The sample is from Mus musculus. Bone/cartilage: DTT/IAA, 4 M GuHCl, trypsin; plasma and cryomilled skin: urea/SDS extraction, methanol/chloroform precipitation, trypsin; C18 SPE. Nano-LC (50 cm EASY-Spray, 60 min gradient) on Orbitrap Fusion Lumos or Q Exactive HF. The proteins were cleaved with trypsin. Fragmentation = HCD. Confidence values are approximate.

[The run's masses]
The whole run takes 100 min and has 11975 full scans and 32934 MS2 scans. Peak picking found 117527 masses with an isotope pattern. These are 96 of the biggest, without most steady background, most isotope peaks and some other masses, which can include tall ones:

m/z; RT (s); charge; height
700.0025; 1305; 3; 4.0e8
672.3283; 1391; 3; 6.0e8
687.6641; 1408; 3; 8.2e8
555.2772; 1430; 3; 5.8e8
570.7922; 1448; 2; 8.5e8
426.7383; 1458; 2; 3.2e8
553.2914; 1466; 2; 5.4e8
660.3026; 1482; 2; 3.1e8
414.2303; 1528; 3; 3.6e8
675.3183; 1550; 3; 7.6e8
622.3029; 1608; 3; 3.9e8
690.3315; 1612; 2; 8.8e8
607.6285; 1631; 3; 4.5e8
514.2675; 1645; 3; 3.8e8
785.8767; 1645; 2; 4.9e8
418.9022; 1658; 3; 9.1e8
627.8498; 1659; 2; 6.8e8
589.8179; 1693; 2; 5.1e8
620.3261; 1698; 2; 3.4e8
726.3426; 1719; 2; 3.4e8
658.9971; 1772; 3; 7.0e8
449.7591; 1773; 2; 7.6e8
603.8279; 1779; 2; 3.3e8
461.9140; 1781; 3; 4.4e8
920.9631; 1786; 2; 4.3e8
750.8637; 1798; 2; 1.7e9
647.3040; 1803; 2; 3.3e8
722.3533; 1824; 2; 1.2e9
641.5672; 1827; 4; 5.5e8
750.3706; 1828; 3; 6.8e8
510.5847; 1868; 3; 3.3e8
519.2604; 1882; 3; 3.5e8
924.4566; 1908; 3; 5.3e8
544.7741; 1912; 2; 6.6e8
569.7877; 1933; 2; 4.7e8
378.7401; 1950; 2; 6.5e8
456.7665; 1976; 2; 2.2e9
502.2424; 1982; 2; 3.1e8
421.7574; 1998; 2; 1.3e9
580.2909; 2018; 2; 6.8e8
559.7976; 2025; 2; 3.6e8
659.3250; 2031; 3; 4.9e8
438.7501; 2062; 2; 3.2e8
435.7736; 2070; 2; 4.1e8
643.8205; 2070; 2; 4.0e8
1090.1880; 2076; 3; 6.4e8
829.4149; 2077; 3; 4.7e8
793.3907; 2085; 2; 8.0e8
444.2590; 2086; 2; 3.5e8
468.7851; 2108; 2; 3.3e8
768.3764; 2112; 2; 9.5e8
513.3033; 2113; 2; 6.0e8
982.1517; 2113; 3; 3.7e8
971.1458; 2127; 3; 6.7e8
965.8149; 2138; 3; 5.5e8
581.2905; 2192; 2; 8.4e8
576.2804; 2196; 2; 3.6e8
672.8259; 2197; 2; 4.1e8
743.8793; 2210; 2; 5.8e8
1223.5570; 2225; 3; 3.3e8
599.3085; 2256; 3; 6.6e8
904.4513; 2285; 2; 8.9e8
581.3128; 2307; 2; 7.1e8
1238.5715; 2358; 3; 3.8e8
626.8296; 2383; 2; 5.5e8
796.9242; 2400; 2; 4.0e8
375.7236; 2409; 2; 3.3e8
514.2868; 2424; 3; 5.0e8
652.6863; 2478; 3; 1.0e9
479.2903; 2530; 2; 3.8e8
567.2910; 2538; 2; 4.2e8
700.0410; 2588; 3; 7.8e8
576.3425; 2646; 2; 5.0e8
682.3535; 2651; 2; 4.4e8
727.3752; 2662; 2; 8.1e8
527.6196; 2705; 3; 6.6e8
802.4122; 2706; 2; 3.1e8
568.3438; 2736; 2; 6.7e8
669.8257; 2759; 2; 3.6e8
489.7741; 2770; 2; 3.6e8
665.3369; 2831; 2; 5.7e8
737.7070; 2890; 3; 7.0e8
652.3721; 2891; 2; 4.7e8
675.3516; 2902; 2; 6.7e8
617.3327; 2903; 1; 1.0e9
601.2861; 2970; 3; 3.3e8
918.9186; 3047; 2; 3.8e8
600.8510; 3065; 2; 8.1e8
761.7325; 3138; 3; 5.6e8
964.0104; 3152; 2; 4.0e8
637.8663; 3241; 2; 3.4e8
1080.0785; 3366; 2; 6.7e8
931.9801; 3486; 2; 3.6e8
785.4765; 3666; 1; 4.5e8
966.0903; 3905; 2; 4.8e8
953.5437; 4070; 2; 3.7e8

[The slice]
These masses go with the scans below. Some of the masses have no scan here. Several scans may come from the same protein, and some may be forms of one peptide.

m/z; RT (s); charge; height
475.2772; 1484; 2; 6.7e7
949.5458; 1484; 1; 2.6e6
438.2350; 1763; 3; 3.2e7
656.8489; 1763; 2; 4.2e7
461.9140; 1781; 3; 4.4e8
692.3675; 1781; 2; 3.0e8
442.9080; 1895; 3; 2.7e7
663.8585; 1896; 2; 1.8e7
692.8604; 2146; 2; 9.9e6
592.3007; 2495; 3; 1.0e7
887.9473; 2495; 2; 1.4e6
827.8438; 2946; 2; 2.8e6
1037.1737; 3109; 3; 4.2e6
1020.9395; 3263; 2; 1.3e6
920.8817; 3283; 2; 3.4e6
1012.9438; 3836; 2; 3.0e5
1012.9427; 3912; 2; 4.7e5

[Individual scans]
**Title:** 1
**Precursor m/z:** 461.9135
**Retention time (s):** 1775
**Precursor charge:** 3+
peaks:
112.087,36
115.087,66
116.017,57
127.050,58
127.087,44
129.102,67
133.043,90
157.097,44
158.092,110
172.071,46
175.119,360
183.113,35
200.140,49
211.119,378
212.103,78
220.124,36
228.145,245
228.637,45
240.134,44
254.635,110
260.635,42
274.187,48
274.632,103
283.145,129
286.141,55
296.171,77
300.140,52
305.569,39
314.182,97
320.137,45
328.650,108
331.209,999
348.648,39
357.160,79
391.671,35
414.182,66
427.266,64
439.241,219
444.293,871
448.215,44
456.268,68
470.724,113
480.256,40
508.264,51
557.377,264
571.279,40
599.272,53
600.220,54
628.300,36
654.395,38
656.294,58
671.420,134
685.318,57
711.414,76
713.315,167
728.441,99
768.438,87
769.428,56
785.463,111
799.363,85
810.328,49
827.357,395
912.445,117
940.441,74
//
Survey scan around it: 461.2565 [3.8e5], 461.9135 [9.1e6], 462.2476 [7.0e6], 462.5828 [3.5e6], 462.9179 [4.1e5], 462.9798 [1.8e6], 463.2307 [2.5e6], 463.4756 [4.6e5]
Explained peaks: y3 at 331.209, y4 at 444.293, b8 at 827.357, b2-NH3 at 211.119, y1 at 175.119, y5 at 557.377, b2 at 228.145, b4 at 439.241, b7 at 713.315, y6 at 671.420, a9 at 912.445, b9 2+ at 470.724, y8 at 785.463, y1-NH3 at 158.092, b6 2+ at 328.650, y7 at 728.441, y3-NH3 at 314.182, immonium C(cam) at 133.043, y8-NH3 at 768.438, a8 at 799.363, b7 2+ at 357.160, PN internal at 212.103, y7-NH3 at 711.414, b9 at 940.441, GV-CO internal at 129.102, b8 2+ at 414.182, y4-NH3 at 427.266, b6 at 656.294, a7 at 685.318, PNC(cam)GGN internal at 600.220, b5 at 599.272, b5 2+ at 300.140, b8-NH3 at 810.328, y2 at 274.187, GN internal at 172.071, b6-NH3 2+ at 320.137, GV internal at 157.097, a5 at 571.279, b7-NH3 2+ at 348.648, y6-NH3 at 654.395, b4 2+ at 220.124, immonium R-NH3 at 112.087, a6 at 628.300
Best match: ARPNC(cam)GGNLLGVR
Confidence: 99%
Next best: none found

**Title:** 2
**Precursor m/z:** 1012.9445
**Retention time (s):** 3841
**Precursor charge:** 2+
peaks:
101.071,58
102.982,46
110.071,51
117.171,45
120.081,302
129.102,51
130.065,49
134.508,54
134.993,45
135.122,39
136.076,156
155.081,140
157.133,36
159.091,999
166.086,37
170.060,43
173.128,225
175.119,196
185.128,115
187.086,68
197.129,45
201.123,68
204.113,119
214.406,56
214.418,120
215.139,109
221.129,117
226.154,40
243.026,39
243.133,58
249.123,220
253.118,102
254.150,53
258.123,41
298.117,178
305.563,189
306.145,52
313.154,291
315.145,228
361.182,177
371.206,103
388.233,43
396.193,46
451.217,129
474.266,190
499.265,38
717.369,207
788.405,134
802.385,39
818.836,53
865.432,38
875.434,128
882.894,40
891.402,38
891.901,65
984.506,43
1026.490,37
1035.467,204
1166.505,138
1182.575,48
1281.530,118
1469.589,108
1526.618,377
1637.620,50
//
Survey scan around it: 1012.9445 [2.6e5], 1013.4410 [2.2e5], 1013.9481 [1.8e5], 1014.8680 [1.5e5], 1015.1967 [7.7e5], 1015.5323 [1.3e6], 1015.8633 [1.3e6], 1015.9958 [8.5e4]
Explained peaks: immonium W at 159.091, y14 at 1526.618, WQ internal at 315.145, y6 at 717.369, y9 at 1035.467, y1 at 175.119, y4 at 474.266, y3 at 361.182, y10 at 1166.505, y7 at 788.405, y8 at 875.434, y11 at 1281.530, b2 at 185.128, y13 at 1469.589, b3 at 371.206, immonium Q at 101.071, y15-H2O 2+ at 818.836, AW internal at 258.123, b4 at 499.265, a2 at 157.133
Best match: LAWQGGMDMC(cam)SAGWLADR
Confidence: 99%
Next best: none found

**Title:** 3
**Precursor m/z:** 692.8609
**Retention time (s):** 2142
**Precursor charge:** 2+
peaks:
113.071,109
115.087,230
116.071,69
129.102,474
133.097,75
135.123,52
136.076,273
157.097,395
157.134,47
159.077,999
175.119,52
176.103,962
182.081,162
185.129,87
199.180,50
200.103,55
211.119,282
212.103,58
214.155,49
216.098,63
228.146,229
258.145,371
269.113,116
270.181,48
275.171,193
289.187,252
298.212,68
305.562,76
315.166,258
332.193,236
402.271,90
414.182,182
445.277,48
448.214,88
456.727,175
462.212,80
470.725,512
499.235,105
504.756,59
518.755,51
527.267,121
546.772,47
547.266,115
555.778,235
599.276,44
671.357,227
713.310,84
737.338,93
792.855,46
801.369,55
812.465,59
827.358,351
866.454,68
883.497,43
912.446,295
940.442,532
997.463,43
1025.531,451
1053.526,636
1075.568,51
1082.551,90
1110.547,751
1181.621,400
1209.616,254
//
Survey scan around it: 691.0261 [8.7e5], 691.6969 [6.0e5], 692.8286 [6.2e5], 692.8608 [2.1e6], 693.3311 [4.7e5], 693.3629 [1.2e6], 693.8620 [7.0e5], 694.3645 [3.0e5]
Compared with scan 1, this peptide measures about 0.99 Da heavier. Shared peaks include scan 1's b2, b5, b7, b8, b8 2+, b9 and b9 2+. Shifted by that mass: that scan's y1 to 176.103, y2 to 275.171, y3 to 332.193, y4 to 445.277.
Explained peaks: y1-NH3 at 159.077, y1 at 176.103, b11 at 1110.547, b10 at 1053.526, b9 at 940.442, b9 2+ at 470.725, GV-CO internal at 129.102, a10 at 1025.531, a12 at 1181.621, GV internal at 157.097, y2-NH3 at 258.145, b8 at 827.358, a9 at 912.446, b2-NH3 at 211.119, y3-NH3 at 315.166, b12 at 1209.616, y3 at 332.193, b11 2+ at 555.778, b2 at 228.146, y2 at 275.171, b8 2+ at 414.182, b10 2+ at 527.267, b11-NH3 2+ at 547.266, a11 at 1082.551, b7 at 713.310, b9-NH3 2+ at 462.212, PN internal at 212.103, b10-NH3 2+ at 518.755, y4 at 445.277, LGV internal at 270.181, b11-H2O 2+ at 546.772, b5 at 599.276
Best match: ARPNC(cam)GGNLLGVR(cit)
Confidence: 90%
Next best: none found

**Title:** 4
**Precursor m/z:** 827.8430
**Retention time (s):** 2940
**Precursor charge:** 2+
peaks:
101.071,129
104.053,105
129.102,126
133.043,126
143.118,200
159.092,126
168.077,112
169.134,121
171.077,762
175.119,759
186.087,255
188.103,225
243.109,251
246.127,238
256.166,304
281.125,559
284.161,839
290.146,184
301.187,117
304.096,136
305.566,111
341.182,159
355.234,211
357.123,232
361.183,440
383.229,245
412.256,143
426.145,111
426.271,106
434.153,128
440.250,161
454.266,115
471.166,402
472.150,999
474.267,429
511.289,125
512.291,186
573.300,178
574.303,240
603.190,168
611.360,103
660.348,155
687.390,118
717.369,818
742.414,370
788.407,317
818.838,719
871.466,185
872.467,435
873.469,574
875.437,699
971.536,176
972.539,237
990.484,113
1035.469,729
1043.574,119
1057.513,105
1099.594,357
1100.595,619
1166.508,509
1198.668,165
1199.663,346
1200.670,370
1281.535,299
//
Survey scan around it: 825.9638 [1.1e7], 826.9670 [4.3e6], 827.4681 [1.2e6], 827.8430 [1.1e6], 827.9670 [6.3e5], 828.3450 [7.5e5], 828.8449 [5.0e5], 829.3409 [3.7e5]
Compared with scan 2, this peptide measures about 370.20 Da lighter. Recurring here: scan 2's y3, y4, y6, y7, y8, y9, y10 and y11.
Explained peaks: b5-NH3 at 472.150, y6 at 717.369, y1 at 175.119, y9 at 1035.469, prec-H2O 2+ at 818.838, y8 at 875.437, y10 at 1166.508, y3 at 361.183, y4 at 474.267, b5-H2O at 471.166, y7 at 788.407, y11 at 1281.535, b2 at 186.087, b3 at 243.109, b4-NH3 at 357.123, y2 at 290.146, b6-NH3 at 603.190, y5 at 660.348, GMD internal at 304.096, a1 at 101.071, immonium C(cam) at 133.043, immonium W at 159.092, b2-H2O at 168.077, immonium M at 104.053
Best match: QGGMDMC(cam)SAGWLADR
Confidence: 99%
Next best: none found

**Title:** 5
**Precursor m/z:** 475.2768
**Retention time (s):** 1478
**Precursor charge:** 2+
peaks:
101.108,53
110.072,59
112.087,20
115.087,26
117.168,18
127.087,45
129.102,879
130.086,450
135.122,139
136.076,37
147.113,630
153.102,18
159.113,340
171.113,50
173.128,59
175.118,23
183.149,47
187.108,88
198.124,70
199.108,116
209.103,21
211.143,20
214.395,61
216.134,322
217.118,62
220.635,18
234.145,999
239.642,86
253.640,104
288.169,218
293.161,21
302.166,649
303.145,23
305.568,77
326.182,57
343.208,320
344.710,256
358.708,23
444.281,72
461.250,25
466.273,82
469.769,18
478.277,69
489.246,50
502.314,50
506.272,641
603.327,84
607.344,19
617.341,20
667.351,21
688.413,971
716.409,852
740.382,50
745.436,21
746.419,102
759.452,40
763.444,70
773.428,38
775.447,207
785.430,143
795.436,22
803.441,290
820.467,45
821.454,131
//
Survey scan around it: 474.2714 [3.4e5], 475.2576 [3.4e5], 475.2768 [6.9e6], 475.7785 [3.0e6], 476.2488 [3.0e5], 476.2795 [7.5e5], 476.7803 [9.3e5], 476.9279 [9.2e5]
Explained peaks: y2 at 234.145, a6 at 688.413, y1-H2O at 129.102, b6 at 716.409, b5 2+ at 302.166, b4 at 506.272, y1 at 147.113, y1-NH3 at 130.086, a2 at 159.113, y2-H2O at 216.134, b3 at 343.208, b7 at 803.441, a7 at 775.447, b7-H2O at 785.430, b4 2+ at 253.640, y6-NH3 at 746.419, b2 at 187.108, b5 at 603.327, prec-H2O 2+ at 466.273, y4 at 444.281, y6 at 763.444, a4 at 478.277, y2-NH3 at 217.118, b3-NH3 at 326.182, immonium K at 101.108, b4-NH3 at 489.246, PI-CO internal at 183.149, immonium Y at 136.076, b6 2+ at 358.708, b5-H2O 2+ at 293.161, y6-H2O at 745.436, PI internal at 211.143, immonium R-NH3 at 112.087, y5 at 607.344
Best match: SVRYPISK
Confidence: 99%
Next best: none found

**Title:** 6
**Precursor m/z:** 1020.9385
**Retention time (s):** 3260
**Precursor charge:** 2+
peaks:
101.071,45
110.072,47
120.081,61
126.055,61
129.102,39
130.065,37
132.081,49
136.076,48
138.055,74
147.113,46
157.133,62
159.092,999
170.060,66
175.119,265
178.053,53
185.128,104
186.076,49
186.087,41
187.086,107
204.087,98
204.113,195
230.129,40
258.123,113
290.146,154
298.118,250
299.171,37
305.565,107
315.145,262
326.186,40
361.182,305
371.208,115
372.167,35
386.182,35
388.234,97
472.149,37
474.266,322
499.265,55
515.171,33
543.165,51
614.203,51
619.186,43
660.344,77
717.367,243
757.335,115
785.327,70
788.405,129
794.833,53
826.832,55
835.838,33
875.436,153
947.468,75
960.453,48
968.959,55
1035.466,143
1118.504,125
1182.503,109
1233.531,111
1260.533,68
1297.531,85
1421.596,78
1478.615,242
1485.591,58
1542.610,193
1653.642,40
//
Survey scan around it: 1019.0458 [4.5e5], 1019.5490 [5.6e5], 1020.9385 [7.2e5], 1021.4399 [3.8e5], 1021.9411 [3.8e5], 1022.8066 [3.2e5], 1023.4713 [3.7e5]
Against scan 2, the neutral mass is about 15.99 Da heavier. The peaks in common include that scan's b4, y1, y3, y4, y6, y7, y8 and y9. Shifted by that mass: that scan's y10 to 1182.503, y11 to 1297.531, y13 to 1485.591, y14 to 1542.610.
Explained peaks: immonium W at 159.092, y4 at 474.266, y3 at 361.182, y1 at 175.119, WQ internal at 315.145, y6 at 717.367, y14-CH4SO at 1478.615, y14 at 1542.610, y2 at 290.146, y8 at 875.436, y9 at 1035.466, y7 at 788.405, y10-CH4SO at 1118.504, b3 at 371.208, AW internal at 258.123, y11-CH4SO at 1233.531, y10 at 1182.503, b2 at 185.128, y11 at 1297.531, y13-CH4SO at 1421.596, y5 at 660.344, a2 at 157.133, y13 at 1485.591, y15-H2O 2+ at 826.832, b4 at 499.265, immonium Q at 101.071, QG internal at 186.087, y15-NH3 at 1653.642, AW-CO internal at 230.129, WQG internal at 372.167, AWQ internal at 386.182, y15 2+ at 835.838
Best match: LAWQGGMDM(ox)C(cam)SAGWLADR
Confidence: 99%
Next best: none found

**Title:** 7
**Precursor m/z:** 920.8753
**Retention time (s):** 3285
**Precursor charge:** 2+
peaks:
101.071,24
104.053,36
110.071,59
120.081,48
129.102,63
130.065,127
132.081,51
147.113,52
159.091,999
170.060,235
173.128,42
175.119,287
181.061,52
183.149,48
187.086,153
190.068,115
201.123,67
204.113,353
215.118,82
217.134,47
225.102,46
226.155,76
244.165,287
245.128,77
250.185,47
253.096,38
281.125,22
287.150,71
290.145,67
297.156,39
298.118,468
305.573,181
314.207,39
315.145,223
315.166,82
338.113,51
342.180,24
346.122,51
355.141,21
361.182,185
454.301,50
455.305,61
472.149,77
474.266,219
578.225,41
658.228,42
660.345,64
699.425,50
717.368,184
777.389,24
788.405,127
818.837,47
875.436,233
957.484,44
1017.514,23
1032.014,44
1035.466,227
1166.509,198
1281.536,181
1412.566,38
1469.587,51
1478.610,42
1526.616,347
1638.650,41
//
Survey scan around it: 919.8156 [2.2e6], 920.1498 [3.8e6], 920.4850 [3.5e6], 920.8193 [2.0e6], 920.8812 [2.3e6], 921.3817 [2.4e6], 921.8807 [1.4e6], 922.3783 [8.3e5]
Relative to scan 2, the neutral mass is about 184.14 Da lighter. Shared peaks include that scan's y6, y7, y8, y9, y10, y11, y13 and y14.
Explained peaks: immonium W at 159.091, b2-NH3 at 298.118, y14 at 1526.616, y1 at 175.119, y8 at 875.436, y9 at 1035.466, b2 at 315.145, y4 at 474.266, y10 at 1166.509, y3 at 361.182, y6 at 717.368, y11 at 1281.536, y7 at 788.405, a2 at 287.150, y2 at 290.145, y5 at 660.345, y13 at 1469.587, y15-H2O 2+ at 818.837, b6-NH3 at 658.228, y12 at 1412.566, immonium M at 104.053, immonium Q at 101.071, b3-NH3 at 355.141
Best match: WQGGMDMC(cam)SAGWLADR
Confidence: 90%
Next best: none found

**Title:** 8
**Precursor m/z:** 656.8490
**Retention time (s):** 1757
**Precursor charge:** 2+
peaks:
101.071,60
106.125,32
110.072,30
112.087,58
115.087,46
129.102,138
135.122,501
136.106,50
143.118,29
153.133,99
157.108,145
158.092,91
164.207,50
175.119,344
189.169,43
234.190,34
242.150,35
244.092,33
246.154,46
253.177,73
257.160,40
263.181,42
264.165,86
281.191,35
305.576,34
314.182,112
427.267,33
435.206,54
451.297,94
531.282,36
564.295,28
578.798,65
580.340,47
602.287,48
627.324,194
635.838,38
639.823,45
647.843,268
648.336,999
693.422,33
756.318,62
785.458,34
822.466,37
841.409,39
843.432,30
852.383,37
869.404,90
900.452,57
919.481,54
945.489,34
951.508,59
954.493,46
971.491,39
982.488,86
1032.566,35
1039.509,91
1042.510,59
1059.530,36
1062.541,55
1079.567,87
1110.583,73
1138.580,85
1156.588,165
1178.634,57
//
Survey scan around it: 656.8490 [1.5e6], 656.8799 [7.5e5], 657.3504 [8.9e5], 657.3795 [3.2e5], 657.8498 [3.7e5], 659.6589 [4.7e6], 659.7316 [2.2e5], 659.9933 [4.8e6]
Compared with scan 1, the neutral mass is about 71.04 Da lighter. The peaks in common include that scan's y1 and y8. Shifted by that mass, divided by the ion's charge: scan 1's b8 to 756.318 (b7 here), b9 to 869.404 (b8 here), b9 2+ to 435.206 (b8 2+ here).
Explained peaks: prec-NH3 2+ at 648.336, y1 at 175.119, prec-H2O 2+ at 647.843, y11 at 1156.588, y1-H2O at 157.108, y3-NH3 at 314.182, y1-NH3 at 158.092, b10 at 1039.509, b8 at 869.404, b9 at 982.488, b11 at 1138.580, a11 at 1110.583, y11 2+ at 578.798, b7 at 756.318, y10-NH3 at 1042.510, immonium R-NH3 at 112.087, b8 2+ at 435.206, a9 at 954.493, y2-NH3 at 257.160, a8 at 841.409, b8-NH3 at 852.383, y10 at 1059.530, y8 at 785.458, y9 at 945.489, y4-NH3 at 427.267
Best match: RPNC(cam)GGNLLGVR
Confidence: 99%
Next best: none found

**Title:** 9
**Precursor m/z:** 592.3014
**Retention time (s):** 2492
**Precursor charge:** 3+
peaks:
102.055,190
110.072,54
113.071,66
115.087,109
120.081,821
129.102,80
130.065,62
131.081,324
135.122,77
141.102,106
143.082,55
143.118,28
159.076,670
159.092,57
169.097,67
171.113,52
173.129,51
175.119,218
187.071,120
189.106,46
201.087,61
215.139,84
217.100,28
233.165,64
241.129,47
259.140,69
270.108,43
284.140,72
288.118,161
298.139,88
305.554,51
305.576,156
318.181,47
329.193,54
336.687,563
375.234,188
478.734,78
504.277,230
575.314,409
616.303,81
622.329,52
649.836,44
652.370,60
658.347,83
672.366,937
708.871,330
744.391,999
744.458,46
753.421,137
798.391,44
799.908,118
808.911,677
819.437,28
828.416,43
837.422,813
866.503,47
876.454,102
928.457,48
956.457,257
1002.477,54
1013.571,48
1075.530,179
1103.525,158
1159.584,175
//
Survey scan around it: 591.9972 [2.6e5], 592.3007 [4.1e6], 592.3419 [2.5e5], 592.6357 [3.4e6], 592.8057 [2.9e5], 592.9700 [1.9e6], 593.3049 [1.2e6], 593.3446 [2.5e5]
Explained peaks: y13 2+ at 744.391, y6 at 672.366, immonium F at 120.081, y15 2+ at 837.422, y14 2+ at 808.911, b2 at 159.076, y6 2+ at 336.687, y5 at 575.314, y12 2+ at 708.871, a2 at 131.081, b9 at 956.457, y4 at 504.277, y1 at 175.119, immonium E at 102.055, y3 at 375.234, a10 at 1075.530, y10 at 1159.584, b3 at 288.118, b10 at 1103.525, GE internal at 187.071, y14-H2O 2+ at 799.908, PA-CO internal at 141.102, y8 at 876.454, PAE internal at 298.139, y11 2+ at 658.347, b6 at 616.303, b9 2+ at 478.734, PW internal at 284.140, y2-NH3 at 259.140, PA internal at 169.097, EA internal at 201.087, immonium W at 159.092, ATR internal at 329.193, a9 at 928.457, y11-NH3 2+ at 649.836, y15-H2O 2+ at 828.416, b3-H2O at 270.108, y7 at 819.437
Best match: TGEATRPWGFPAEVTR
Confidence: 99%
Next best: none found

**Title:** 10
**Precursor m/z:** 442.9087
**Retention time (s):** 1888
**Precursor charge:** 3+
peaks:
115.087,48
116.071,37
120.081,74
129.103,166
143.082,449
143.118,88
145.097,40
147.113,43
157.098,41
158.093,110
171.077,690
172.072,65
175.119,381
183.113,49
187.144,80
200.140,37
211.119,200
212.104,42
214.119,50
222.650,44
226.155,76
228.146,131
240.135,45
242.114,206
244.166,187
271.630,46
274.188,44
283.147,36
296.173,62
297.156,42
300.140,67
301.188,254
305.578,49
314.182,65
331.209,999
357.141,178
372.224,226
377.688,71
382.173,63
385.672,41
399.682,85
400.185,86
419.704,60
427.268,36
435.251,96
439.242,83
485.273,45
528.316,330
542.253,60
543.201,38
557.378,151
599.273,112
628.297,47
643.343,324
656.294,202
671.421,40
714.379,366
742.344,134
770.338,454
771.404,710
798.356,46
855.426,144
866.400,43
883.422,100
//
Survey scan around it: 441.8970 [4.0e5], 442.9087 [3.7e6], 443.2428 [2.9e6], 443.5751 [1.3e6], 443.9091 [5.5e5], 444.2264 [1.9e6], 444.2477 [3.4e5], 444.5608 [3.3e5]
Against scan 1, the neutral mass is about 57.01 Da lighter. Shared peaks include that scan's b2, b4, y1, y2, y3, y5 and y6. Moved by the same mass, divided by the ion's charge: scan 1's b5 to 542.253, b5 2+ to 271.630, b6 to 599.273, b6 2+ to 300.140, b7 to 656.294.
Explained peaks: y3 at 331.209, b8 at 770.338, y1 at 175.119, b7 at 656.294, b2-NH3 at 211.119, y5 at 557.378, a9 at 855.426, a8 at 742.344, b2 at 228.146, b6 at 599.273, y1-NH3 at 158.093, b9 at 883.422, b4 at 439.242, b6 2+ at 300.140, y3-NH3 at 314.182, b5 at 542.253, a7 at 628.297, b5 2+ at 271.630, y4 2+ at 222.650, y2 at 274.188, b9-NH3 at 866.400, b8 2+ at 385.672, y6 at 671.421, PNCGGN internal at 543.201, y4-NH3 at 427.268
Best match: ARPNCGGNLLGVR
Confidence: 99%
Next best: none found

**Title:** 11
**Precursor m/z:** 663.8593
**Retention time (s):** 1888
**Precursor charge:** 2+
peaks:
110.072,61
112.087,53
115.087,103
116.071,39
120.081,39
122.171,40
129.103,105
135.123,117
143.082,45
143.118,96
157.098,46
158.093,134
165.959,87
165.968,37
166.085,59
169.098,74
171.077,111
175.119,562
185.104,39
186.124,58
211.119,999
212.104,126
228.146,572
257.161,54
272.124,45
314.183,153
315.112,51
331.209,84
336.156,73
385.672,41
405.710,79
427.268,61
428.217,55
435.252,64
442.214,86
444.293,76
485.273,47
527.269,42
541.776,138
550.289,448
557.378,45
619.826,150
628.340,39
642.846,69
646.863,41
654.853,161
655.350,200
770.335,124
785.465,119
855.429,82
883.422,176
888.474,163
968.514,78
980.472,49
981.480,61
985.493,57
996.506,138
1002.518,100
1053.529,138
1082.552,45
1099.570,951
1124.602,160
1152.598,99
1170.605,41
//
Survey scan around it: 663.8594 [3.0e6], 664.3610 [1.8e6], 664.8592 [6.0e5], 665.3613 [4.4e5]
Same neutral mass as scan 10, at another charge and at about the same time. Recurring here: that scan's b2, b8, b8 2+, b9, y1, y3 and y5.
Explained peaks: b2-NH3 at 211.119, y11 at 1099.570, b2 at 228.146, y1 at 175.119, y11 2+ at 550.289, prec-NH3 2+ at 655.350, b9 at 883.422, y9 at 888.474, prec-H2O 2+ at 654.853, a12 at 1124.602, y3-NH3 at 314.183, y12-NH3 2+ at 619.826, b11 at 1053.529, y11-NH3 2+ at 541.776, b10 at 996.506, y1-NH3 at 158.093, PN internal at 212.104, b8 at 770.335, y8 at 785.465, GV-CO internal at 129.103, y10 at 1002.518, b12 at 1152.598, b9 2+ at 442.214, y3 at 331.209, a9 at 855.429, a10 at 968.514, y4 at 444.293, y4-NH3 at 427.268, y10-NH3 at 985.493, y2-NH3 at 257.161, immonium R-NH3 at 112.087, PNC internal at 315.112, GV internal at 157.098, y5 at 557.378, y11-NH3 at 1082.552, b11 2+ at 527.269, b8 2+ at 385.672, y12 2+ at 628.340
Best match: ARPNCGGNLLGVR
Confidence: 99%
Next best: none found

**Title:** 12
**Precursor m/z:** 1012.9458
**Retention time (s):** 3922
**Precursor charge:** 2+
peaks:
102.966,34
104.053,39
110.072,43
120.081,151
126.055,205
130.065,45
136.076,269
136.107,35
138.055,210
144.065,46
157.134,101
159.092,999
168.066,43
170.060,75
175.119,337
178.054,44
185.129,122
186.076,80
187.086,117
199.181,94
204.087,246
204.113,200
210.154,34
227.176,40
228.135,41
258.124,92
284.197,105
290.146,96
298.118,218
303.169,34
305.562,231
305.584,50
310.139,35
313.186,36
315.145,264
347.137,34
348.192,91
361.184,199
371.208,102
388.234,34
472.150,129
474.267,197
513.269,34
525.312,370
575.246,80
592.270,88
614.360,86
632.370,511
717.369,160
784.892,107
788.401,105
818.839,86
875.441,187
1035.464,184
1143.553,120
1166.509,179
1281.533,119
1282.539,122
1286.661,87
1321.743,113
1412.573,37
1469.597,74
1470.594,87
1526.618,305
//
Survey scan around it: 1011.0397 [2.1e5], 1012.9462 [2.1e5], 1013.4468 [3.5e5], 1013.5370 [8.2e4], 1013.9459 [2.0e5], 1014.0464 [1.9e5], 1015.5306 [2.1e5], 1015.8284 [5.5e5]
The same precursor as scan 2. The peaks in common include that scan's y6, y7, y8, y9, y10, y11, y13 and y14.
Explained peaks: immonium W at 159.092, y1 at 175.119, y14 at 1526.618, WQ internal at 315.145, y3 at 361.184, y4 at 474.267, y8 at 875.441, y9 at 1035.464, y10 at 1166.509, y6 at 717.369, b2 at 185.129, y11 13C at 1282.539, y11 at 1281.533, y7 at 788.401, b3 at 371.208, a2 at 157.134, y2 at 290.146, AW internal at 258.124, y13 13C at 1470.594, y15-H2O 2+ at 818.839, y10-NH3 2+ at 575.246, y13 at 1469.597, immonium M at 104.053, y12 at 1412.573
Best match: LAWQGGMDMC(cam)SAGWLADR
Confidence: 99%
Next best: none found

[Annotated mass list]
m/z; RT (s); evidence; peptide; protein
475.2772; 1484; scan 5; SVRYPISK; Acan
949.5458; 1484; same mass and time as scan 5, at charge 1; SVRYPISK; Acan
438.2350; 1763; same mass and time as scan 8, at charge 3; RPNC(cam)GGNLLGVR; Acan
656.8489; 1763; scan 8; RPNC(cam)GGNLLGVR; Acan
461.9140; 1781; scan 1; ARPNC(cam)GGNLLGVR; Acan
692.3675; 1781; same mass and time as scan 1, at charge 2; ARPNC(cam)GGNLLGVR; Acan
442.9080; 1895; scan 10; ARPNCGGNLLGVR; Acan
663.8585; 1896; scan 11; ARPNCGGNLLGVR; Acan
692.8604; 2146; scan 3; ARPNC(cam)GGNLLGVR(cit); Acan
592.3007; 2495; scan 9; TGEATRPWGFPAEVTR; Acan
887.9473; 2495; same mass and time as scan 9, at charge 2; TGEATRPWGFPAEVTR; Acan
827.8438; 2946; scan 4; QGGMDMC(cam)SAGWLADR; Acan
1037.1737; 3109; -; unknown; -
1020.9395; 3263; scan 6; LAWQGGMDM(ox)C(cam)SAGWLADR; Acan
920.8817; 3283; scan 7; WQGGMDMC(cam)SAGWLADR; Acan
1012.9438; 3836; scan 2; LAWQGGMDMC(cam)SAGWLADR; Acan
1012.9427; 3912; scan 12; LAWQGGMDMC(cam)SAGWLADR; Acan

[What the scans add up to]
- Scans 1, 2, 3, 4, 5, 6, 7, 8, 9, 10, 11 and 12: 7 peptides of Aggrecan core protein (Acan, Q61282). These scans cover residues 288-326 and 436-451 of its 2132 residues.